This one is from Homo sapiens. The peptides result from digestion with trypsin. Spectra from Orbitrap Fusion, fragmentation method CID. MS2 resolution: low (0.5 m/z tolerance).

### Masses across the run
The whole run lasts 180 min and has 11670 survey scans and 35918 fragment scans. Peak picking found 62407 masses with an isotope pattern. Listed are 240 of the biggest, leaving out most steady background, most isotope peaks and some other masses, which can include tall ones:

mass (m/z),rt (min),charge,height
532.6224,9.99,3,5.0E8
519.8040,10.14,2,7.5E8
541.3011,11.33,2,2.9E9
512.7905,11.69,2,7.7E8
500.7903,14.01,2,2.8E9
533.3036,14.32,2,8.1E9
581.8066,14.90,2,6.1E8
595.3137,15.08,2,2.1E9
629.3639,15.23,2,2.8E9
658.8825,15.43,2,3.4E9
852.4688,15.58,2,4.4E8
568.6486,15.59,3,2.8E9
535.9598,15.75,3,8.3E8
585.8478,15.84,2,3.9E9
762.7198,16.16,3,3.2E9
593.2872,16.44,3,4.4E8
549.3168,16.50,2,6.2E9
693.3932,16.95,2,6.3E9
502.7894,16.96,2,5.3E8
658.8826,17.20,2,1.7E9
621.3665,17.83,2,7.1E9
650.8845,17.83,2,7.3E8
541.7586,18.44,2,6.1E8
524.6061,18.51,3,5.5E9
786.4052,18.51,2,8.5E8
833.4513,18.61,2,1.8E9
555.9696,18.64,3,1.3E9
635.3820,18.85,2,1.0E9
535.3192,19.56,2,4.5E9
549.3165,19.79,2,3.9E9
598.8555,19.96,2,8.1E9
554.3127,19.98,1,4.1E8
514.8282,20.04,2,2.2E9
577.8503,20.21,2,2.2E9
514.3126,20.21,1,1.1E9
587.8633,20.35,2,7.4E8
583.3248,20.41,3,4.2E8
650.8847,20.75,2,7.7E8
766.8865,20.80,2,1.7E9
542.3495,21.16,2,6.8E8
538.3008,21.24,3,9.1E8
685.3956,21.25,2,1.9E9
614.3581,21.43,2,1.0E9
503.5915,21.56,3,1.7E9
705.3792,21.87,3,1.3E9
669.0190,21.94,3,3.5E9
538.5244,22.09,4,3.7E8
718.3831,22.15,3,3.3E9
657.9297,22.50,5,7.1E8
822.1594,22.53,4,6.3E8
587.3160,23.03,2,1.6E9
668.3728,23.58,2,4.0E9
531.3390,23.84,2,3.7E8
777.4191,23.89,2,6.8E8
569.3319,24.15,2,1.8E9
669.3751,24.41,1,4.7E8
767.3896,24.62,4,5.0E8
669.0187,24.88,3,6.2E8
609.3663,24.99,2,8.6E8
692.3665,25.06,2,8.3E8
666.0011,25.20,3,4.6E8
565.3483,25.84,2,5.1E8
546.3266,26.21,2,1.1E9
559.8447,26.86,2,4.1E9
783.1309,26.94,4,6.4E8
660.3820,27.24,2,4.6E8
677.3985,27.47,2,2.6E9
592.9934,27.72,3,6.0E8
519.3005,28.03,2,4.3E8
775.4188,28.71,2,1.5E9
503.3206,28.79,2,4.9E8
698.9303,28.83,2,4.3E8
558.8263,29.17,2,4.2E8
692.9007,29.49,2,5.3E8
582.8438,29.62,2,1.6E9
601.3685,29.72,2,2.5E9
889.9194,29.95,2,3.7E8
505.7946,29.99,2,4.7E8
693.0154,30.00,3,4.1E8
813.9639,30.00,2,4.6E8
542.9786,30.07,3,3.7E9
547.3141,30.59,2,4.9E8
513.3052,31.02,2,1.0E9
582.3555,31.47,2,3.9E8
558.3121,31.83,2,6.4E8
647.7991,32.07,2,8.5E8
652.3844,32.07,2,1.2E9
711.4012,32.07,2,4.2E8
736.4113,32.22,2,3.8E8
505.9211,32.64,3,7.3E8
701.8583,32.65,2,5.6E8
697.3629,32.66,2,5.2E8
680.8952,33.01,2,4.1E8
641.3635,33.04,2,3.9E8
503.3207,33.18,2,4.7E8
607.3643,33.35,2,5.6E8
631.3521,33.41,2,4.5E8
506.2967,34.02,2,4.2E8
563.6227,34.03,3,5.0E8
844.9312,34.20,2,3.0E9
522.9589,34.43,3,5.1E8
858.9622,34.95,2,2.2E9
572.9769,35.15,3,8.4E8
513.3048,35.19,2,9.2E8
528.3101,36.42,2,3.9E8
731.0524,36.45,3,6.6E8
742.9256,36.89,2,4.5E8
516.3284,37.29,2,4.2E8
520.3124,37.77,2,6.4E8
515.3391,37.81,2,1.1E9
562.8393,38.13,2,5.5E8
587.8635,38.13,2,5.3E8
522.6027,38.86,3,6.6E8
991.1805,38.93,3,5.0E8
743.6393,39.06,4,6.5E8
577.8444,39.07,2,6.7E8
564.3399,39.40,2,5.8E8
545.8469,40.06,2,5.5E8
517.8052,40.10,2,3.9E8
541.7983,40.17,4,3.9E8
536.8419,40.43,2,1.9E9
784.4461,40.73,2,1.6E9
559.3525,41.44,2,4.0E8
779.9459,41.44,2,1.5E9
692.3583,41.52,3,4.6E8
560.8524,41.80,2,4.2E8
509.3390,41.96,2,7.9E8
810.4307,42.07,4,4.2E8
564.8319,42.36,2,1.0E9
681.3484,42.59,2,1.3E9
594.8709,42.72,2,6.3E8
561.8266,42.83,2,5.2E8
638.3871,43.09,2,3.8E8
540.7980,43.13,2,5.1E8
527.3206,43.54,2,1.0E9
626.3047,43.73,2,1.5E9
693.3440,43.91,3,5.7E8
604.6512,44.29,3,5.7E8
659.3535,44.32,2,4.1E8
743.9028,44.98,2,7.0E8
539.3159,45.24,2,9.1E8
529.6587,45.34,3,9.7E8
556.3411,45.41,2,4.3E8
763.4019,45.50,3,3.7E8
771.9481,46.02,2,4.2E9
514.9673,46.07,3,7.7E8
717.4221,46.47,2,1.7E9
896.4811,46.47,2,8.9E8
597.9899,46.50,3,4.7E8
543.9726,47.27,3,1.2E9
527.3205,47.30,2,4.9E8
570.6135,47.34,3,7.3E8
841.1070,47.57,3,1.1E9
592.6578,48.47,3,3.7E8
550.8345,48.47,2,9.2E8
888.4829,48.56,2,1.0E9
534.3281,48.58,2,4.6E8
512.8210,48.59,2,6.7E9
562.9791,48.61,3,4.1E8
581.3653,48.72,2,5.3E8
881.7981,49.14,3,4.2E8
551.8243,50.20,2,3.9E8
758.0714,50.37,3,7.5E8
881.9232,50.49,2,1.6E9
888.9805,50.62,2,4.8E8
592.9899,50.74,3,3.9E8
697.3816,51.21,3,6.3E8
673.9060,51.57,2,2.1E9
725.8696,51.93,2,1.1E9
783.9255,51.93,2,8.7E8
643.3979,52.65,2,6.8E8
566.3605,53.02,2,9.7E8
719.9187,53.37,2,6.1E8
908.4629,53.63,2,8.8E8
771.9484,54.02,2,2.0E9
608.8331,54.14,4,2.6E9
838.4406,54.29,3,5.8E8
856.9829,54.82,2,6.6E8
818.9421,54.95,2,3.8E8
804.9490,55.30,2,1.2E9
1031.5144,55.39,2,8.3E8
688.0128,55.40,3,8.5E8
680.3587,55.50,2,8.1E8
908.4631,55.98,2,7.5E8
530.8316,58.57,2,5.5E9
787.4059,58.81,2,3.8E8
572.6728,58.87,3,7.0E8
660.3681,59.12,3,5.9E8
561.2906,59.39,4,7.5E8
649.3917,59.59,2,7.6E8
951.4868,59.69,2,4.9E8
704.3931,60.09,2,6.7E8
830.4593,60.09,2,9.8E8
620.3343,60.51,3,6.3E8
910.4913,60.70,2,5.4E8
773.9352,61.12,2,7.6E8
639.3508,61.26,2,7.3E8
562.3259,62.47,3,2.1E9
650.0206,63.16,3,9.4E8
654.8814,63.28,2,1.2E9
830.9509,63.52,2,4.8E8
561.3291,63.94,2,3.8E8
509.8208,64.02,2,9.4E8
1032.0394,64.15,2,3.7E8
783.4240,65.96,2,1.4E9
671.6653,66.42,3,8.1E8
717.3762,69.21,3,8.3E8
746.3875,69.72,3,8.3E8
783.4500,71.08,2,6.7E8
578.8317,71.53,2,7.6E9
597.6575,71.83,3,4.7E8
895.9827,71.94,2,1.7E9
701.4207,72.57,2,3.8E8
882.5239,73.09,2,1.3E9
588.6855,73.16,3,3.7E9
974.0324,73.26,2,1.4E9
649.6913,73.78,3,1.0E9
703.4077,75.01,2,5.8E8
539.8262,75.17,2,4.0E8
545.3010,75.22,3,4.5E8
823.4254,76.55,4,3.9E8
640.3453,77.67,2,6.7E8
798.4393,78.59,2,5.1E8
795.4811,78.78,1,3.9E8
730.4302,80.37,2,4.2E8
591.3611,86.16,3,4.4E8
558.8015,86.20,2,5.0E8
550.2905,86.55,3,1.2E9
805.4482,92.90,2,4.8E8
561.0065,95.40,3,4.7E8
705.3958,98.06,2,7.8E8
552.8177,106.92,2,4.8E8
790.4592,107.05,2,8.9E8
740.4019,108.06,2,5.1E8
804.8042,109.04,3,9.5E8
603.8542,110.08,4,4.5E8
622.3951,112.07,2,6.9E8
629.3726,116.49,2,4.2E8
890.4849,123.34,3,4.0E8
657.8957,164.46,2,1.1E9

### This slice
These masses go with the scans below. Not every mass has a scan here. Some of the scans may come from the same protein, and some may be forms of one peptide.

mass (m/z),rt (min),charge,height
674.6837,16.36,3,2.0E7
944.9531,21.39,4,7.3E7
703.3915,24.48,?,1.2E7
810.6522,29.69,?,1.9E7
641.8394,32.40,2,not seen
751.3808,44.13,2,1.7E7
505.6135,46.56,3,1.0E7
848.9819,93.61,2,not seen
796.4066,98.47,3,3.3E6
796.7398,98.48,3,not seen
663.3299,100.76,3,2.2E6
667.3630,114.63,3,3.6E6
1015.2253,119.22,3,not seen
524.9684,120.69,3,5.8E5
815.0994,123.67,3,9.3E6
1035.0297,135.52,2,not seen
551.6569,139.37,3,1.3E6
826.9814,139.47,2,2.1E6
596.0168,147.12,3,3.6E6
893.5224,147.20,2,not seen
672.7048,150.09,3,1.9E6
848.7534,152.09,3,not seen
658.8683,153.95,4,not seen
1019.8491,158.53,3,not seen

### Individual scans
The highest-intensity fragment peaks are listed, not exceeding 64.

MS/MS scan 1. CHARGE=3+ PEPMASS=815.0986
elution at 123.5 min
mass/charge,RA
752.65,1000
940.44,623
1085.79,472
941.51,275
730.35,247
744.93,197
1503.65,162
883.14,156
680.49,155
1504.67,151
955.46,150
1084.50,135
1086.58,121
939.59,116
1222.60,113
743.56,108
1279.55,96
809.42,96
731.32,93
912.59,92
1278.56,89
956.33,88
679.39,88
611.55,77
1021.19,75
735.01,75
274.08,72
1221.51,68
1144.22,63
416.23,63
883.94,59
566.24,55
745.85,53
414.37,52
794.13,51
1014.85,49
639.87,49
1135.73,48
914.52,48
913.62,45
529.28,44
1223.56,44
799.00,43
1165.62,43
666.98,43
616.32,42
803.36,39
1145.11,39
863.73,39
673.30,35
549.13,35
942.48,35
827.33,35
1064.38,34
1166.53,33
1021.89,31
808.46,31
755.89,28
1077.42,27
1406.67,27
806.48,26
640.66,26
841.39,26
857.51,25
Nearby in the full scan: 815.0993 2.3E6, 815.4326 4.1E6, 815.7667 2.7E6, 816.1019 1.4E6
Candidates:
- [TMT6plex]-SVLSGGPLPQGHEFELYEVR - high
Annotated peaks: 274.08 -> y2, 566.24 -> y4, 679.39 -> y5, 808.46 -> y6, 955.46 -> y7, 1084.50 -> y8, 1221.51 -> y9, 1278.56 -> y10, 639.87 -> y10(2+), 1406.67 -> y11, 1503.65 -> y12, 752.65 -> y12(2+), 857.51 -> y14(2+), 914.52 -> y16(2+), 416.23 -> b2, 529.28 -> b3, 616.32 -> b4, 673.30 -> b5, 730.35 -> b6, 827.33 -> b7, 940.44 -> b8, 1165.62 -> b10, 1222.60 -> b11, 680.49 -> b12(2+), 744.93 -> b13(2+), 883.14 -> b15(2+), 939.59 -> b16(2+), 1021.19 -> b17(2+), 1085.79 -> b18(2+), 549.13 -> y4-NH3, 743.56 -> y12-H2O(2+), 912.59 -> a8, 731.32 -> b6 iso1, 941.51 -> b8 iso1, 956.33 -> y7 iso1, 1166.53 -> b10 iso1, 1223.56 -> b11 iso1, 1504.67 -> y12 iso1

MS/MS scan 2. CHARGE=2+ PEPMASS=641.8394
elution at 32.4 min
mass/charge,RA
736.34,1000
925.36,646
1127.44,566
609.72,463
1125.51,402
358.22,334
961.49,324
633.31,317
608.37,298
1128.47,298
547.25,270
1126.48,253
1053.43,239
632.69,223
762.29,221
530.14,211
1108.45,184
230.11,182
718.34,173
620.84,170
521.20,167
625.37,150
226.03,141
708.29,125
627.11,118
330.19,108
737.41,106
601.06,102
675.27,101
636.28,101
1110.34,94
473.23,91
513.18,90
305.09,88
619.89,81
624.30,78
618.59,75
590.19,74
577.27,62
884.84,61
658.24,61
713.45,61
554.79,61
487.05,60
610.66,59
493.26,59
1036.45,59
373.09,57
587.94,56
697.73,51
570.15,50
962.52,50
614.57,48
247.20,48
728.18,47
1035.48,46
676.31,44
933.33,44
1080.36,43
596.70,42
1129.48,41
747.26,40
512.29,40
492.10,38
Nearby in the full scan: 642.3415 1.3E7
Candidates:
- [TMT6plex]-QYSQPQFR - high
Annotated peaks: 547.25 -> y4, 675.27 -> y5, 762.29 -> y6, 925.36 -> y7, 358.22 -> b1, 521.20 -> b2, 608.37 -> b3, 736.34 -> b4, 961.49 -> b6, 1108.45 -> b7, 305.09 -> y2-NH3, 530.14 -> y4-NH3, 658.24 -> y5-NH3, 590.19 -> b3-H2O, 718.34 -> b4-H2O, 330.19 -> a1, 493.26 -> a2, 632.69 -> prec-H2O(2+), 676.31 -> y5 iso1, 737.41 -> b4 iso1, 962.52 -> b6 iso1

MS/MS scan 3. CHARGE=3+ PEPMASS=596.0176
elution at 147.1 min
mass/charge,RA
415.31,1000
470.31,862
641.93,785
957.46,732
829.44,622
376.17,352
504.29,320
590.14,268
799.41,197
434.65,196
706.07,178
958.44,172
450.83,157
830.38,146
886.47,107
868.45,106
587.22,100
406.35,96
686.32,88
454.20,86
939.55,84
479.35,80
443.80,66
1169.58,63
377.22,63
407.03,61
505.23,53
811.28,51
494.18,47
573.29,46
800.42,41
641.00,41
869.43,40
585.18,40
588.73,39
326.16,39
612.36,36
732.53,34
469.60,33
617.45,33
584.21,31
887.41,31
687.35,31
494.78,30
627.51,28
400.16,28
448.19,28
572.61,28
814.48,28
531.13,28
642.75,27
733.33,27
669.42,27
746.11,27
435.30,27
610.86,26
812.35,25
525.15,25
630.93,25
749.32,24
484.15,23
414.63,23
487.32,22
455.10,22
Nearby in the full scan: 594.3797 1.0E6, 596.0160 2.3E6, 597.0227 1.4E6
Candidates:
- [TMT6plex]-IDDILSAPDLQK[TMT6plex] - high
Annotated peaks: 376.17 -> y1, 504.29 -> y2, 617.45 -> y3, 732.53 -> y4, 829.44 -> y5, 415.31 -> y5(2+), 450.83 -> y6(2+), 494.18 -> y7(2+), 573.29 -> b3, 686.32 -> b4, 799.41 -> b5, 886.47 -> b6, 443.80 -> b6(2+), 957.46 -> b7, 479.35 -> b7(2+), 1169.58 -> b9, 641.93 -> b10(2+), 706.07 -> b11(2+), 868.45 -> b6-H2O, 434.65 -> b6-H2O(2+), 939.55 -> b7-H2O, 470.31 -> b7-H2O(2+), 590.14 -> prec-H2O(3+), 377.22 -> y1 iso1, 505.23 -> y2 iso1, 687.35 -> b4 iso1, 800.42 -> b5 iso1, 830.38 -> y5 iso1, 869.43 -> b6-H2O iso1, 887.41 -> b6 iso1, 958.44 -> b7 iso1

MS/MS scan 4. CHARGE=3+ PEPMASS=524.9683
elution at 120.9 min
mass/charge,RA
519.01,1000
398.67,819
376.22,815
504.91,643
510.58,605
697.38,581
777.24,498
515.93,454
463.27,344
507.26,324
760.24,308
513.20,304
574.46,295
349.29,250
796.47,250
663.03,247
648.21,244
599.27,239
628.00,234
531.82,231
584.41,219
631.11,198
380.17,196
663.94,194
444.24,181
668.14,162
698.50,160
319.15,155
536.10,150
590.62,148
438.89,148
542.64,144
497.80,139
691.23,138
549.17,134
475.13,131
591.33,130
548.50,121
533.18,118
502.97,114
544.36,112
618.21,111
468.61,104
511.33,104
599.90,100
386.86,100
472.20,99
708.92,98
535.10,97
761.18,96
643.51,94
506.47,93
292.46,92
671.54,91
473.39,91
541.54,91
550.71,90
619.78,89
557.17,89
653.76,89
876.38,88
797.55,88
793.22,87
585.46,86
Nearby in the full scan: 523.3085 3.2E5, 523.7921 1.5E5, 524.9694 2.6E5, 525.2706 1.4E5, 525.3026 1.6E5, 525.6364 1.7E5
Candidates:
- [TMT6plex]-LLQLVEDR[Deamidated]GSGR - fairly high
Annotated peaks: 319.15 -> y3, 376.22 -> y4, 533.18 -> y5, 648.21 -> y6, 777.24 -> y7, 876.38 -> y8, 438.89 -> y8(2+), 584.41 -> b3, 697.38 -> b4, 796.47 -> b5, 463.27 -> b6(2+), 599.27 -> b8(2+), 628.00 -> b9(2+), 671.54 -> b10(2+), 519.01 -> prec-H2O(3+), 585.46 -> b3 iso1, 698.50 -> b4 iso1, 797.55 -> b5 iso1

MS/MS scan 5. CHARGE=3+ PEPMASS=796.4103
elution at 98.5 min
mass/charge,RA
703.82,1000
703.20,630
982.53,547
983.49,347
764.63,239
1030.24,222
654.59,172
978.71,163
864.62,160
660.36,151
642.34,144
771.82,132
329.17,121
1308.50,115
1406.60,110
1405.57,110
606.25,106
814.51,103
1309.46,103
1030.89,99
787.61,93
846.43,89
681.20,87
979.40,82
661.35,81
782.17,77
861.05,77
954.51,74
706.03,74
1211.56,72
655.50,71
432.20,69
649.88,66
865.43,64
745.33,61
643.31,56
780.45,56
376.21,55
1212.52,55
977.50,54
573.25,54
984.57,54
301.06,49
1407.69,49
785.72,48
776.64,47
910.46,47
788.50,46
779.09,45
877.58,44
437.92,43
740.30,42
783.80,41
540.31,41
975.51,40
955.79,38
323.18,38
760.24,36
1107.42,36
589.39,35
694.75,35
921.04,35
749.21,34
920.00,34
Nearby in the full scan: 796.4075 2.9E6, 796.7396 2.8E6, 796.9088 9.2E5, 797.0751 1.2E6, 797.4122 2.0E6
Candidates:
- [TMT6plex]-VPFSPGPAPPPHMGELDQER - fairly high
Annotated peaks: 432.20 -> y3, 846.43 -> y7, 977.50 -> y8, 1211.56 -> y10, 606.25 -> y10(2+), 1308.50 -> y11, 1405.57 -> y12, 703.82 -> y12(2+), 787.61 -> y14(2+), 1030.24 -> y19(2+), 329.17 -> b1, 573.25 -> b3, 814.51 -> b6, 982.53 -> b8, 706.03 -> b12(2+), 771.82 -> b13(2+), 921.04 -> b16(2+), 978.71 -> b17(2+), 642.34 -> b4-H2O or y5-H2O, 654.59 -> y11(2+) or y18(3+), 660.36 -> y5 or b4, 864.62 -> y16(2+) or b15(2+), 983.49 -> b8 iso1, 1212.52 -> y10 iso1, 1309.46 -> y11 iso1, 1406.60 -> y12 iso1

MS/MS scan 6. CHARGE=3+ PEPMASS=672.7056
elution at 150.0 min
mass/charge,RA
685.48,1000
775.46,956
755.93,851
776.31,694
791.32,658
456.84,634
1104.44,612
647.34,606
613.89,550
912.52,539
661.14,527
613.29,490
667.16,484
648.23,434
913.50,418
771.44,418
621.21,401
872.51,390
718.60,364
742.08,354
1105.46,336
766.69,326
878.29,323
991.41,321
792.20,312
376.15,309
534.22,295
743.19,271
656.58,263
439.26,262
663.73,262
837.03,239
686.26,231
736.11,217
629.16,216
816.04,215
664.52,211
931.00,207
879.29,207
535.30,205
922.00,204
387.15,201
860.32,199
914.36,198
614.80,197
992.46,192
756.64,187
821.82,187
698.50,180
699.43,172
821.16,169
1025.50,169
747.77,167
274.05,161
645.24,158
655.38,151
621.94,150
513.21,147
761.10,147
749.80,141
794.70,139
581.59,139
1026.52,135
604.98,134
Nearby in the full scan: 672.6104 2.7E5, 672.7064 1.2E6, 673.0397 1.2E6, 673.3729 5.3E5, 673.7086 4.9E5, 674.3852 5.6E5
Candidates:
- [TMT6plex]-SETEDSILHQLFIVR - high
Annotated peaks: 274.05 -> y2, 387.15 -> y3, 534.22 -> y4, 647.34 -> y5, 775.46 -> y6, 912.52 -> y7, 456.84 -> y7(2+), 1025.50 -> y8, 513.21 -> y8(2+), 613.29 -> y10(2+), 791.32 -> b5, 878.29 -> b6, 991.41 -> b7, 1104.44 -> b8, 621.21 -> b9(2+), 685.48 -> b10(2+), 742.08 -> b11(2+), 860.32 -> b6-H2O, 792.20 -> b5 iso1, 879.29 -> b6 iso1, 992.46 -> b7 iso1, 1026.52 -> y8 iso1, 1105.46 -> b8 iso1

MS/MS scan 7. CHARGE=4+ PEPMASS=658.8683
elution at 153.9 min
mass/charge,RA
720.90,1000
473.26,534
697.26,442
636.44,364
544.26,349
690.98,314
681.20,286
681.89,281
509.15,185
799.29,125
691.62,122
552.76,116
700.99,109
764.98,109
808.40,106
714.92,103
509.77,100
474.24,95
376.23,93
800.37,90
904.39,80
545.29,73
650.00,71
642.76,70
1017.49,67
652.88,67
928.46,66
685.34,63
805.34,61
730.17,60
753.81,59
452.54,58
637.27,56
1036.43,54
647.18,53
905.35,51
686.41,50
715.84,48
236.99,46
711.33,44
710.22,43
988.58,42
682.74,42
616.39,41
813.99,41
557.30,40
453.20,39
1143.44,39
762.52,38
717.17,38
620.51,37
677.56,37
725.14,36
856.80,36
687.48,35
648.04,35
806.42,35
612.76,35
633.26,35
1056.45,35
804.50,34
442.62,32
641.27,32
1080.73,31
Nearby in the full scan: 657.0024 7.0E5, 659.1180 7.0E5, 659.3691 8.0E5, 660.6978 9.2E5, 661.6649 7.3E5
Candidates:
- [TMT6plex]-AEEFVVLSQEPSVTETIAPK[TMT6plex] - high
Annotated peaks: 376.23 -> y1, 473.26 -> y2, 544.26 -> y3, 636.44 -> y10(2+), 700.99 -> y11(2+), 764.98 -> y12(2+), 808.40 -> y13(2+), 805.34 -> b5, 904.39 -> b6, 1017.49 -> b7, 509.15 -> b7(2+), 552.76 -> b8(2+), 681.20 -> b10(2+), 799.29 -> y13-H2O(2+), 720.90 -> b11-H2O(2+), 474.24 -> y2 iso1, 545.29 -> y3 iso1, 806.42 -> b5 iso1, 905.35 -> b6 iso1

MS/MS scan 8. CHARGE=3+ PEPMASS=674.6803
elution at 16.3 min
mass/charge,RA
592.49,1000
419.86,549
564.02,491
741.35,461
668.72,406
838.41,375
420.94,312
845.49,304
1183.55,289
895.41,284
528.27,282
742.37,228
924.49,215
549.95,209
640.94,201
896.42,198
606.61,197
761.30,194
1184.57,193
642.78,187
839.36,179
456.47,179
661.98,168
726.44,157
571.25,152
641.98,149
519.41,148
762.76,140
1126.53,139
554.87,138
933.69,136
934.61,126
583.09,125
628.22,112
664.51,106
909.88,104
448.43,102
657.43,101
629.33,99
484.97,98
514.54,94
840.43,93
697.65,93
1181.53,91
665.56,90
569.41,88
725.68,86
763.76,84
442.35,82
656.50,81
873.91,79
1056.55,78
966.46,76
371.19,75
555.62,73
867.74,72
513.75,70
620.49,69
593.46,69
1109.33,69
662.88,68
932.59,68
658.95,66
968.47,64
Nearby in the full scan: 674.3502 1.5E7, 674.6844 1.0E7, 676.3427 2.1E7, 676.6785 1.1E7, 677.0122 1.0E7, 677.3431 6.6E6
Candidates: none found

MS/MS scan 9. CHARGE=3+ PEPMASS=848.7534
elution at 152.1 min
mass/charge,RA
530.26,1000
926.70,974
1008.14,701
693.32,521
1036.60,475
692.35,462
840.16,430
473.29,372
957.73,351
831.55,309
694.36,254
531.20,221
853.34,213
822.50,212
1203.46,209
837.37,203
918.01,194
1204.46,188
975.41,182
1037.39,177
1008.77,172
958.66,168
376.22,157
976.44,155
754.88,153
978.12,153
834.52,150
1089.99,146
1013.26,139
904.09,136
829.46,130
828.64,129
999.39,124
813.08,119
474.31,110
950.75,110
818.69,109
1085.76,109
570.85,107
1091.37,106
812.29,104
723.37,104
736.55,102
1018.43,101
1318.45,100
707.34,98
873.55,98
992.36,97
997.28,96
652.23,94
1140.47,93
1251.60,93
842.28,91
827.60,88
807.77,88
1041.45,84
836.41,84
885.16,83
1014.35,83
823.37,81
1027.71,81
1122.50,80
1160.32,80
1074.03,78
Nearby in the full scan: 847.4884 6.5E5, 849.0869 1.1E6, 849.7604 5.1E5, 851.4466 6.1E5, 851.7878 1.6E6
Candidates:
- [TMT6plex]-EFGEPWDLNSGDGAFYGPK[TMT6plex] - high
Annotated peaks: 376.22 -> y1, 473.29 -> y2, 530.26 -> y3, 693.32 -> y4, 1140.47 -> y9, 570.85 -> y9(2+), 692.35 -> b4, 975.41 -> b6, 1203.46 -> b8, 853.34 -> b14(2+), 1008.14 -> b16(2+), 1036.60 -> b17(2+), 926.70 -> b15(2+) or y15(2+), 474.31 -> y2 iso1, 531.20 -> y3 iso1, 694.36 -> y4 iso1, 1204.46 -> b8 iso1

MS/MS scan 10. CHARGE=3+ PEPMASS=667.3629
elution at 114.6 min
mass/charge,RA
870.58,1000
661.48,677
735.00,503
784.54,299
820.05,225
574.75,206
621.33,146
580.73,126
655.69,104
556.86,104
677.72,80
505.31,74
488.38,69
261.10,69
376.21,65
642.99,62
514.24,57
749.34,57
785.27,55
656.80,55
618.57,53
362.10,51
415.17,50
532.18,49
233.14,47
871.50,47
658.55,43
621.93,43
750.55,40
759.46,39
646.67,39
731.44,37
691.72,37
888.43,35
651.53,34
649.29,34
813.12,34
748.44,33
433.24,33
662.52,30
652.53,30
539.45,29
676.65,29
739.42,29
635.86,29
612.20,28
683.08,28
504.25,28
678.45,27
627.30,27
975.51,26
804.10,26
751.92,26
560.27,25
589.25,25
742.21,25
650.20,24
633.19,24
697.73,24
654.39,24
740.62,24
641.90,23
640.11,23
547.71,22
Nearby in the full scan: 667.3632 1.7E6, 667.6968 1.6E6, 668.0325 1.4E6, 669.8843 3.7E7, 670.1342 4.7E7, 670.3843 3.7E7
Candidates:
- FLTAVNLEHPEMLEK[TMT6plex] - high
Annotated peaks: 376.21 -> y1, 505.31 -> y2, 749.34 -> y4, 975.51 -> y6, 556.86 -> y7(2+), 621.33 -> y8(2+), 677.72 -> y9(2+), 735.00 -> y10(2+), 784.54 -> y11(2+), 820.05 -> y12(2+), 870.58 -> y13(2+), 580.73 -> y13(3+), 261.10 -> b2, 362.10 -> b3, 433.24 -> b4, 532.18 -> b5, 759.46 -> b7, 888.43 -> b8, 574.75 -> y13-H2O(3+), 415.17 -> b4-H2O, 514.24 -> b5-H2O, 233.14 -> a2, 661.48 -> prec-H2O(3+)

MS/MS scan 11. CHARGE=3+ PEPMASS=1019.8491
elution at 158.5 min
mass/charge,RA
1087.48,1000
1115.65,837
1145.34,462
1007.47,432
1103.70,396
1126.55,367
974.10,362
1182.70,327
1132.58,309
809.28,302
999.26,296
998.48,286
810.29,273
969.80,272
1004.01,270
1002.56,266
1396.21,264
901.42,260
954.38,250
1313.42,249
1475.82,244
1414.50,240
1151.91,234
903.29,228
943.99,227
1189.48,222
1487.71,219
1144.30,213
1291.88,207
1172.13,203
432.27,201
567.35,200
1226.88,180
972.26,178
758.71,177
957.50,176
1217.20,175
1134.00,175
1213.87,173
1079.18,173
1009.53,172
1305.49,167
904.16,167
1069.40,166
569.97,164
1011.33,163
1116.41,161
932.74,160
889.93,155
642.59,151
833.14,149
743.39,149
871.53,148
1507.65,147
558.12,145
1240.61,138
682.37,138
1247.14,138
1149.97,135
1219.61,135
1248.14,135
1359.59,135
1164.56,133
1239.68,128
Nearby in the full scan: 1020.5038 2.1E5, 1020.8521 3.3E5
Candidates: no reliable match

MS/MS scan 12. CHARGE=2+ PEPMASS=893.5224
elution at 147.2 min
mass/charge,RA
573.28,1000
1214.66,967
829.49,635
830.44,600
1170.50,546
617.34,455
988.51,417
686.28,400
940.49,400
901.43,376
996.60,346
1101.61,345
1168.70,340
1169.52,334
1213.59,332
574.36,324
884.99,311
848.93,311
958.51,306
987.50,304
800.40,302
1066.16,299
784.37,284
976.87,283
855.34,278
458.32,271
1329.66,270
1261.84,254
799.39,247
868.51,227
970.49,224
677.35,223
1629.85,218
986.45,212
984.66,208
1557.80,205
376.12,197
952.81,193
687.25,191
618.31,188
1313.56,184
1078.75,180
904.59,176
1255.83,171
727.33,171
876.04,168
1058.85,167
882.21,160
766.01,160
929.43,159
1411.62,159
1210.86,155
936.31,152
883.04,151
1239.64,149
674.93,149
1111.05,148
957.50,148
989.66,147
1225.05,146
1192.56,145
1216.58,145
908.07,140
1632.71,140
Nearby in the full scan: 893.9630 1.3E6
The same neutral mass as scan 3, in a different charge state and at about the same time. Shared peaks include that scan's b3, b4, b5, b7, y1, y3 and y5.
Candidates:
- [TMT6plex]-IDDILSAPDLQK[TMT6plex] - high
Annotated peaks: 376.12 -> y1, 617.34 -> y3, 829.49 -> y5, 987.50 -> y7, 1213.59 -> y9, 458.32 -> b2, 573.28 -> b3, 686.28 -> b4, 799.39 -> b5, 957.50 -> b7, 970.49 -> y7-NH3, 868.51 -> b6-H2O, 884.99 -> prec-H2O(2+), 574.36 -> b3 iso1, 618.31 -> y3 iso1, 687.25 -> b4 iso1

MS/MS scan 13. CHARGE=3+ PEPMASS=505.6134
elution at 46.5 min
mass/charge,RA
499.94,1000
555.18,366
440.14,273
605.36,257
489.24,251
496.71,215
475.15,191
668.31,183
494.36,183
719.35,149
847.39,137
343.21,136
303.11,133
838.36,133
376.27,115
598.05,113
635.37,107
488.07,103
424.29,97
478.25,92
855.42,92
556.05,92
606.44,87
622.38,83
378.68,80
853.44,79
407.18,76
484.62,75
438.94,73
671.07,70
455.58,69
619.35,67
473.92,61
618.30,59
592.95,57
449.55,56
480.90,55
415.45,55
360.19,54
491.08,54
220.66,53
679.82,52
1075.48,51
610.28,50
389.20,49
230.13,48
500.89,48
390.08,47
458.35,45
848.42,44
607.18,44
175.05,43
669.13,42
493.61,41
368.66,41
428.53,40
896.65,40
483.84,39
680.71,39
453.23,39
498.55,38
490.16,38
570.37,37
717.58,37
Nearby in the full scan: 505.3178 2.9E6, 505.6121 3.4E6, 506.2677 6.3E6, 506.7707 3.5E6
Candidates:
- [TMT6plex]-LYVNQLDHGAR - high
Annotated peaks: 175.05 -> y1, 303.11 -> y3, 440.14 -> y4, 220.66 -> y4(2+), 555.18 -> y5, 668.31 -> y6, 455.58 -> y8(2+), 343.21 -> b1, 605.36 -> b3, 719.35 -> b4, 847.39 -> b5, 424.29 -> b5(2+), 480.90 -> b6(2+), 1075.48 -> b7, 635.37 -> b9(2+), 489.24 -> b2-NH3, 478.25 -> a2, 496.71 -> y9-NH3(2+) or y9-H2O(2+), 499.94 -> prec-H2O(3+), 490.16 -> b2-NH3 iso1, 556.05 -> y5 iso1, 606.44 -> b3 iso1, 669.13 -> y6 iso1, 848.42 -> b5 iso1

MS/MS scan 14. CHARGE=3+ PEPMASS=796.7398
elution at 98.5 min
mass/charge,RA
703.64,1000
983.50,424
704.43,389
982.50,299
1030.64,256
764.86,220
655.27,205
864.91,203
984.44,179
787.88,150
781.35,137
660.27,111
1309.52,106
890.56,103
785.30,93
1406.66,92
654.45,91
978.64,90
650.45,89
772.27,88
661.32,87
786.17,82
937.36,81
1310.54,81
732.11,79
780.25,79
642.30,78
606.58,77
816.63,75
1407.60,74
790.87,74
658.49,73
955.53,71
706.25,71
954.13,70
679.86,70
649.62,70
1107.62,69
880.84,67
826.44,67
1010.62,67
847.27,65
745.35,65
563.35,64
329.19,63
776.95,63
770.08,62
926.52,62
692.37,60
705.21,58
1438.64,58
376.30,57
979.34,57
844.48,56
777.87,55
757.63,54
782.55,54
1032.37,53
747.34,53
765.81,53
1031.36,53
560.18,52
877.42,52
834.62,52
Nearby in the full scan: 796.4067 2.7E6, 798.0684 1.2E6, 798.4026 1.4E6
Relative to scan 5, the neutral mass is about 0.99 Da heavier. Recurring here: that scan's b1, b8, b17(2+), y12(2+), y14(2+) and y19(2+).
Candidates:
- [TMT6plex]-VPFSPGPAPPPHMGELDQ[Deamidated]ER - fairly high
Annotated peaks: 661.32 -> y5, 847.27 -> y7, 1309.52 -> y11, 1406.66 -> y12, 703.64 -> y12(2+), 787.88 -> y14(2+), 1030.64 -> y19(2+), 329.19 -> b1, 660.27 -> b4, 982.50 -> b8, 978.64 -> b17(2+), 1107.62 -> b19(2+), 772.27 -> y6-H2O, 642.30 -> b4-H2O, 655.27 -> y11(2+) or y18(3+), 864.91 -> y16(2+) or b15(2+), 1310.54 -> y11 iso1, 1407.60 -> y12 iso1

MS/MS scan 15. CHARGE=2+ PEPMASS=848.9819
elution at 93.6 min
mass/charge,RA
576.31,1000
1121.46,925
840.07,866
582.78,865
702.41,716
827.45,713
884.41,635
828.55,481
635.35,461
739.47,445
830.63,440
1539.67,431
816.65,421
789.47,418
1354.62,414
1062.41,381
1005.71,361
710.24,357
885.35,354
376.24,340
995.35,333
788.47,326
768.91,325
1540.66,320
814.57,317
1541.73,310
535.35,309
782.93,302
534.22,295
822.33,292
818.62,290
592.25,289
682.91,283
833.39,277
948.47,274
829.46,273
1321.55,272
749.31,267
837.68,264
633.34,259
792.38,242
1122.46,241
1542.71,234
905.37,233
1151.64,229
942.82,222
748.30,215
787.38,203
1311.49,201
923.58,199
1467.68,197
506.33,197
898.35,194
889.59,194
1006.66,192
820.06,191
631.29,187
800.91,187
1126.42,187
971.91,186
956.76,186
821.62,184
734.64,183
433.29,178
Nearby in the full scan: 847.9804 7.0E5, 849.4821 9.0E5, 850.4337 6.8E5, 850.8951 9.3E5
Candidates:
- [TMT6plex]-LYENGVTDSLK[TMT6plex] - high
Annotated peaks: 376.24 -> y1, 576.31 -> y3, 792.38 -> y5, 948.47 -> y7, 1062.41 -> y8, 1354.62 -> y10, 506.33 -> b2, 635.35 -> b3, 749.31 -> b4, 905.37 -> b6, 1121.46 -> b8, 1321.55 -> b10, 840.07 -> prec-H2O(2+), 1122.46 -> b8 iso1

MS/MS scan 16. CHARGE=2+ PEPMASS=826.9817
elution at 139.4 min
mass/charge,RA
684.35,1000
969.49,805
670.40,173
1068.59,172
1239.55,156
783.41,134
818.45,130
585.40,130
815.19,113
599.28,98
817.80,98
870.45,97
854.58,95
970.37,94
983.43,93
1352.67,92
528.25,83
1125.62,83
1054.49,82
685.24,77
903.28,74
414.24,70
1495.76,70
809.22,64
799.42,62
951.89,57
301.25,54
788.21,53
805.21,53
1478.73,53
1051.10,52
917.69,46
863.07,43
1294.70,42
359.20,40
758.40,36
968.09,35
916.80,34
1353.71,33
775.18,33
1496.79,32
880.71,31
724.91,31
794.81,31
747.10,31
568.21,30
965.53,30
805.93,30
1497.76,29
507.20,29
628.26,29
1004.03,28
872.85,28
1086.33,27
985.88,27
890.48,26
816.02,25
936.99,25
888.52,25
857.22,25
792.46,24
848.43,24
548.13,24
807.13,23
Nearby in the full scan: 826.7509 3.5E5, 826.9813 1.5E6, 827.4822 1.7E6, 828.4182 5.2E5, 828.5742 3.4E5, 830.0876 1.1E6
Candidates:
- [TMT6plex]-ALNAALADVPELAR - high
Annotated peaks: 359.20 -> y3, 585.40 -> y5, 684.35 -> y6, 799.42 -> y7, 870.45 -> y8, 983.43 -> y9, 1054.49 -> y10, 1125.62 -> y11, 1239.55 -> y12, 1352.67 -> y13, 301.25 -> b1, 414.24 -> b2, 528.25 -> b3, 599.28 -> b4, 670.40 -> b5, 783.41 -> b6, 854.58 -> b7, 969.49 -> b8, 1068.59 -> b9, 1294.70 -> b11, 1478.73 -> b13, 568.21 -> y5-NH3, 965.53 -> y9-H2O, 817.80 -> prec-H2O(2+), 685.24 -> y6 iso1, 970.37 -> b8 iso1, 1353.71 -> y13 iso1

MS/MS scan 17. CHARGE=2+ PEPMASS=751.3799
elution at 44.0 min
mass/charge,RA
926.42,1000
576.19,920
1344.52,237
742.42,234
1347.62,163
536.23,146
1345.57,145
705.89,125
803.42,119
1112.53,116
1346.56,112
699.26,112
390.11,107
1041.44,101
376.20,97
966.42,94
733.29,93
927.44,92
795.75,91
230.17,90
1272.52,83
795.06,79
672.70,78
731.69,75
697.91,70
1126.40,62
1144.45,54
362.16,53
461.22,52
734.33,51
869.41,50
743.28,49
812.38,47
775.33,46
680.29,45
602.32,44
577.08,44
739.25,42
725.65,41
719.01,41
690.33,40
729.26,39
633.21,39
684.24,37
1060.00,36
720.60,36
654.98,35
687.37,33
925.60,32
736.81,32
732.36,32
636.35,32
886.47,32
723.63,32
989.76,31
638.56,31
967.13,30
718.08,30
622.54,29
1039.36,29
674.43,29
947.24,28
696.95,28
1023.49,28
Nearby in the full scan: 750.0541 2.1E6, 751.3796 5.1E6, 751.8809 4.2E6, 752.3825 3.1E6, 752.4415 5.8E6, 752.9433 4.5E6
Candidates:
- [TMT6plex]-C[Carbamidomethyl]ADGGLYC[Carbamidomethyl]K[TMT6plex] - high
Annotated peaks: 376.20 -> y1, 536.23 -> y2, 699.26 -> y3, 812.38 -> y4, 869.41 -> y5, 926.42 -> y6, 1041.44 -> y7, 1112.53 -> y8, 390.11 -> b1, 461.22 -> b2, 576.19 -> b3, 633.21 -> b4, 690.33 -> b5, 803.42 -> b6, 966.42 -> b7, 1126.40 -> b8, 1023.49 -> y7-H2O, 362.16 -> a1, 775.33 -> a6, 742.42 -> prec-H2O(2+), 577.08 -> b3 iso1, 927.44 -> y6 iso1

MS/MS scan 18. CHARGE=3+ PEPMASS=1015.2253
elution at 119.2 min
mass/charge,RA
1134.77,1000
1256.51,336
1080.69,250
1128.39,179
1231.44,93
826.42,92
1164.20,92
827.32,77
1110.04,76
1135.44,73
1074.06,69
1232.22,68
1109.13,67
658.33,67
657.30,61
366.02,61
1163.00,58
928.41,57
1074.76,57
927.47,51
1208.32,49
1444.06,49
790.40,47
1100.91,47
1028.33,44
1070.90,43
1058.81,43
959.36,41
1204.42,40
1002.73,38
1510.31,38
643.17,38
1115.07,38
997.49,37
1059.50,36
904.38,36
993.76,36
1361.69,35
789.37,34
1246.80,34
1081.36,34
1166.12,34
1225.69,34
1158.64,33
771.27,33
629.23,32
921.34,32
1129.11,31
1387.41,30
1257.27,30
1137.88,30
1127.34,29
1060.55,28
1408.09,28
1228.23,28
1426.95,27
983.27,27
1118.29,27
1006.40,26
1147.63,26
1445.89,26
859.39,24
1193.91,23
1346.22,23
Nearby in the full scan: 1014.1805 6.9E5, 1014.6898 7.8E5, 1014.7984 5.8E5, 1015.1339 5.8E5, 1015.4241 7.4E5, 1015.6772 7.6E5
Candidates:
- [TMT6plex]-LQGDSEVK[TMT6plex]PEVSLGLEDC[Carbamidomethyl]PGVK[TMT6plex] - fairly high
Annotated peaks: 789.37 -> y5, 904.38 -> y6, 859.39 -> b6, 1128.39 -> b17(2+), 1208.32 -> b18(2+), 1256.51 -> b19(2+)

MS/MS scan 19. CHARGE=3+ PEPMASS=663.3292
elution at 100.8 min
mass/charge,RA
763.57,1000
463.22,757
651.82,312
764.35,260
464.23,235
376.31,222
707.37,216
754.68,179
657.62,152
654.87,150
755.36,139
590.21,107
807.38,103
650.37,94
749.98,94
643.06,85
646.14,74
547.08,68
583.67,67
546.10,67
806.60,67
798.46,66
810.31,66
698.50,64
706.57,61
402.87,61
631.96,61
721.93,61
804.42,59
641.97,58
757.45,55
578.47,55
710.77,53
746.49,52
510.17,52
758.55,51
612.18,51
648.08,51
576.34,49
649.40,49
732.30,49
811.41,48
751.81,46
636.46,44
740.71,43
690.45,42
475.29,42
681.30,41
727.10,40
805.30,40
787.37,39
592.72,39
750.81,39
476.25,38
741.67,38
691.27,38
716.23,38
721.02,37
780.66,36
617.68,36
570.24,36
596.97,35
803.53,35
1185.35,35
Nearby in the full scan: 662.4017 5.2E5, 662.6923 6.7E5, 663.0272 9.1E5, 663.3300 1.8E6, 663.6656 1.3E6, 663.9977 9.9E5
Candidates:
- DHEEWIC[Carbamidomethyl]TINNISK[TMT6plex] - high
Annotated peaks: 376.31 -> y1, 463.22 -> y2, 576.34 -> y3, 690.45 -> y4, 804.42 -> y5, 590.21 -> y8(2+), 810.31 -> b6, 592.72 -> b9(2+), 763.57 -> b12(2+), 754.68 -> b12-H2O(2+) or b12-NH3(2+), 657.62 -> prec-H2O(3+), 464.23 -> y2 iso1

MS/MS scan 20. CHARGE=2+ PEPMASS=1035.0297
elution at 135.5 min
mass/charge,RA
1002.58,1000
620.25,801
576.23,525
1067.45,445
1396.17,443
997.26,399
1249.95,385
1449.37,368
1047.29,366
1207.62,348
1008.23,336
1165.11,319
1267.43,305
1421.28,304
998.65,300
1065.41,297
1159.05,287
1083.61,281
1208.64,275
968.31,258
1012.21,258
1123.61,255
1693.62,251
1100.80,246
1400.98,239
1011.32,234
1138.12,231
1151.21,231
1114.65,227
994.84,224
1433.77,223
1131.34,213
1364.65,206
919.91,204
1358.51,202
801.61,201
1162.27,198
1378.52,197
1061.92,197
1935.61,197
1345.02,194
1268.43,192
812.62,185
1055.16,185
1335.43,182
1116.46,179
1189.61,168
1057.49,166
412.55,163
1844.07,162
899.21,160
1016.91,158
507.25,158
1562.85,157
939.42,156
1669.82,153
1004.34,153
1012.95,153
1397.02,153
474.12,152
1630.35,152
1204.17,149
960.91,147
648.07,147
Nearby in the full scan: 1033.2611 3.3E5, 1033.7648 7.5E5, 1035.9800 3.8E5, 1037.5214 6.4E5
Candidates:
- [TMT6plex]-AC[Carbamidomethyl]DESFQPLGDIMK[TMT6plex] - high
Annotated peaks: 507.25 -> y2, 620.25 -> y3, 1002.58 -> y7, 1364.65 -> y10, 576.23 -> b3, 939.42 -> b6, 1067.45 -> b7, 1449.37 -> b11, 1562.85 -> b12, 1693.62 -> b13

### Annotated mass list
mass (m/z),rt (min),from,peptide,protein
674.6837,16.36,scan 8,unknown,-
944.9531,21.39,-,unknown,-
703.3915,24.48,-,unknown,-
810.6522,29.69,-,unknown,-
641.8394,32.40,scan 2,[TMT6plex]-QYSQPQFR,PLAT
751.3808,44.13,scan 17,[TMT6plex]-C[Carbamidomethyl]ADGGLYC[Carbamidomethyl]K[TMT6plex],GBE1
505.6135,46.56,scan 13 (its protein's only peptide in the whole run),[TMT6plex]-LYVNQLDHGAR,DTNA (rests on one peptide)
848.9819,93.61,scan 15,[TMT6plex]-LYENGVTDSLK[TMT6plex],CYP20A1
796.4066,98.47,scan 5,[TMT6plex]-VPFSPGPAPPPHMGELDQER,GIGYF2
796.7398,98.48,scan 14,[TMT6plex]-VPFSPGPAPPPHMGELDQ[Deamidated]ER,GIGYF2
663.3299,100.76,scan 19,DHEEWIC[Carbamidomethyl]TINNISK[TMT6plex],APPL1
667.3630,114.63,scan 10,FLTAVNLEHPEMLEK[TMT6plex],GSTK1
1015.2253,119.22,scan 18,[TMT6plex]-LQGDSEVK[TMT6plex]PEVSLGLEDC[Carbamidomethyl]PGVK[TMT6plex],ARMCX1
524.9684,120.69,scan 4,[TMT6plex]-LLQLVEDR[Deamidated]GSGR,DDX5
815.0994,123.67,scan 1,[TMT6plex]-SVLSGGPLPQGHEFELYEVR,CA8
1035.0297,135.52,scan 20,[TMT6plex]-AC[Carbamidomethyl]DESFQPLGDIMK[TMT6plex],GIGYF2
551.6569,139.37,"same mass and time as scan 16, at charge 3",[TMT6plex]-ALNAALADVPELAR,GBE1
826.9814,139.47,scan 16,[TMT6plex]-ALNAALADVPELAR,GBE1
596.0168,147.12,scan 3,[TMT6plex]-IDDILSAPDLQK[TMT6plex],ARMCX1
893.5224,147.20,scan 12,[TMT6plex]-IDDILSAPDLQK[TMT6plex],ARMCX1
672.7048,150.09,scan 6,[TMT6plex]-SETEDSILHQLFIVR,APPL1
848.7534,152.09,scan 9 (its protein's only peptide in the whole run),[TMT6plex]-EFGEPWDLNSGDGAFYGPK[TMT6plex],TARS2 (rests on one peptide)
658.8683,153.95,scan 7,[TMT6plex]-AEEFVVLSQEPSVTETIAPK[TMT6plex],EP400
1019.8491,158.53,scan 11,unknown,-

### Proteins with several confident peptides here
- Scans 3, 12 and 18: 2 peptides of Armadillo repeat-containing X-linked protein 1 (ARMCX1, Q9P291). These scans cover residues 70-91 and 198-209 of its 453 residues.
- Scans 5, 14 and 20: 2 peptides of GRB10-interacting GYF protein 2 (GIGYF2, Q6Y7W6). These scans cover residues 572-585 and 590-609 of its 1299 residues.
- Scans 6 and 19: 2 peptides of DCC-interacting protein 13-alpha (APPL1, Q9UKG1). These scans cover residues 362-375 and 491-505 of its 709 residues.
- Scans 16 and 17: 2 peptides of 1,4-alpha-glucan-branching enzyme (GBE1, Q04446). These scans cover residues 17-30 and 81-89 of its 702 residues.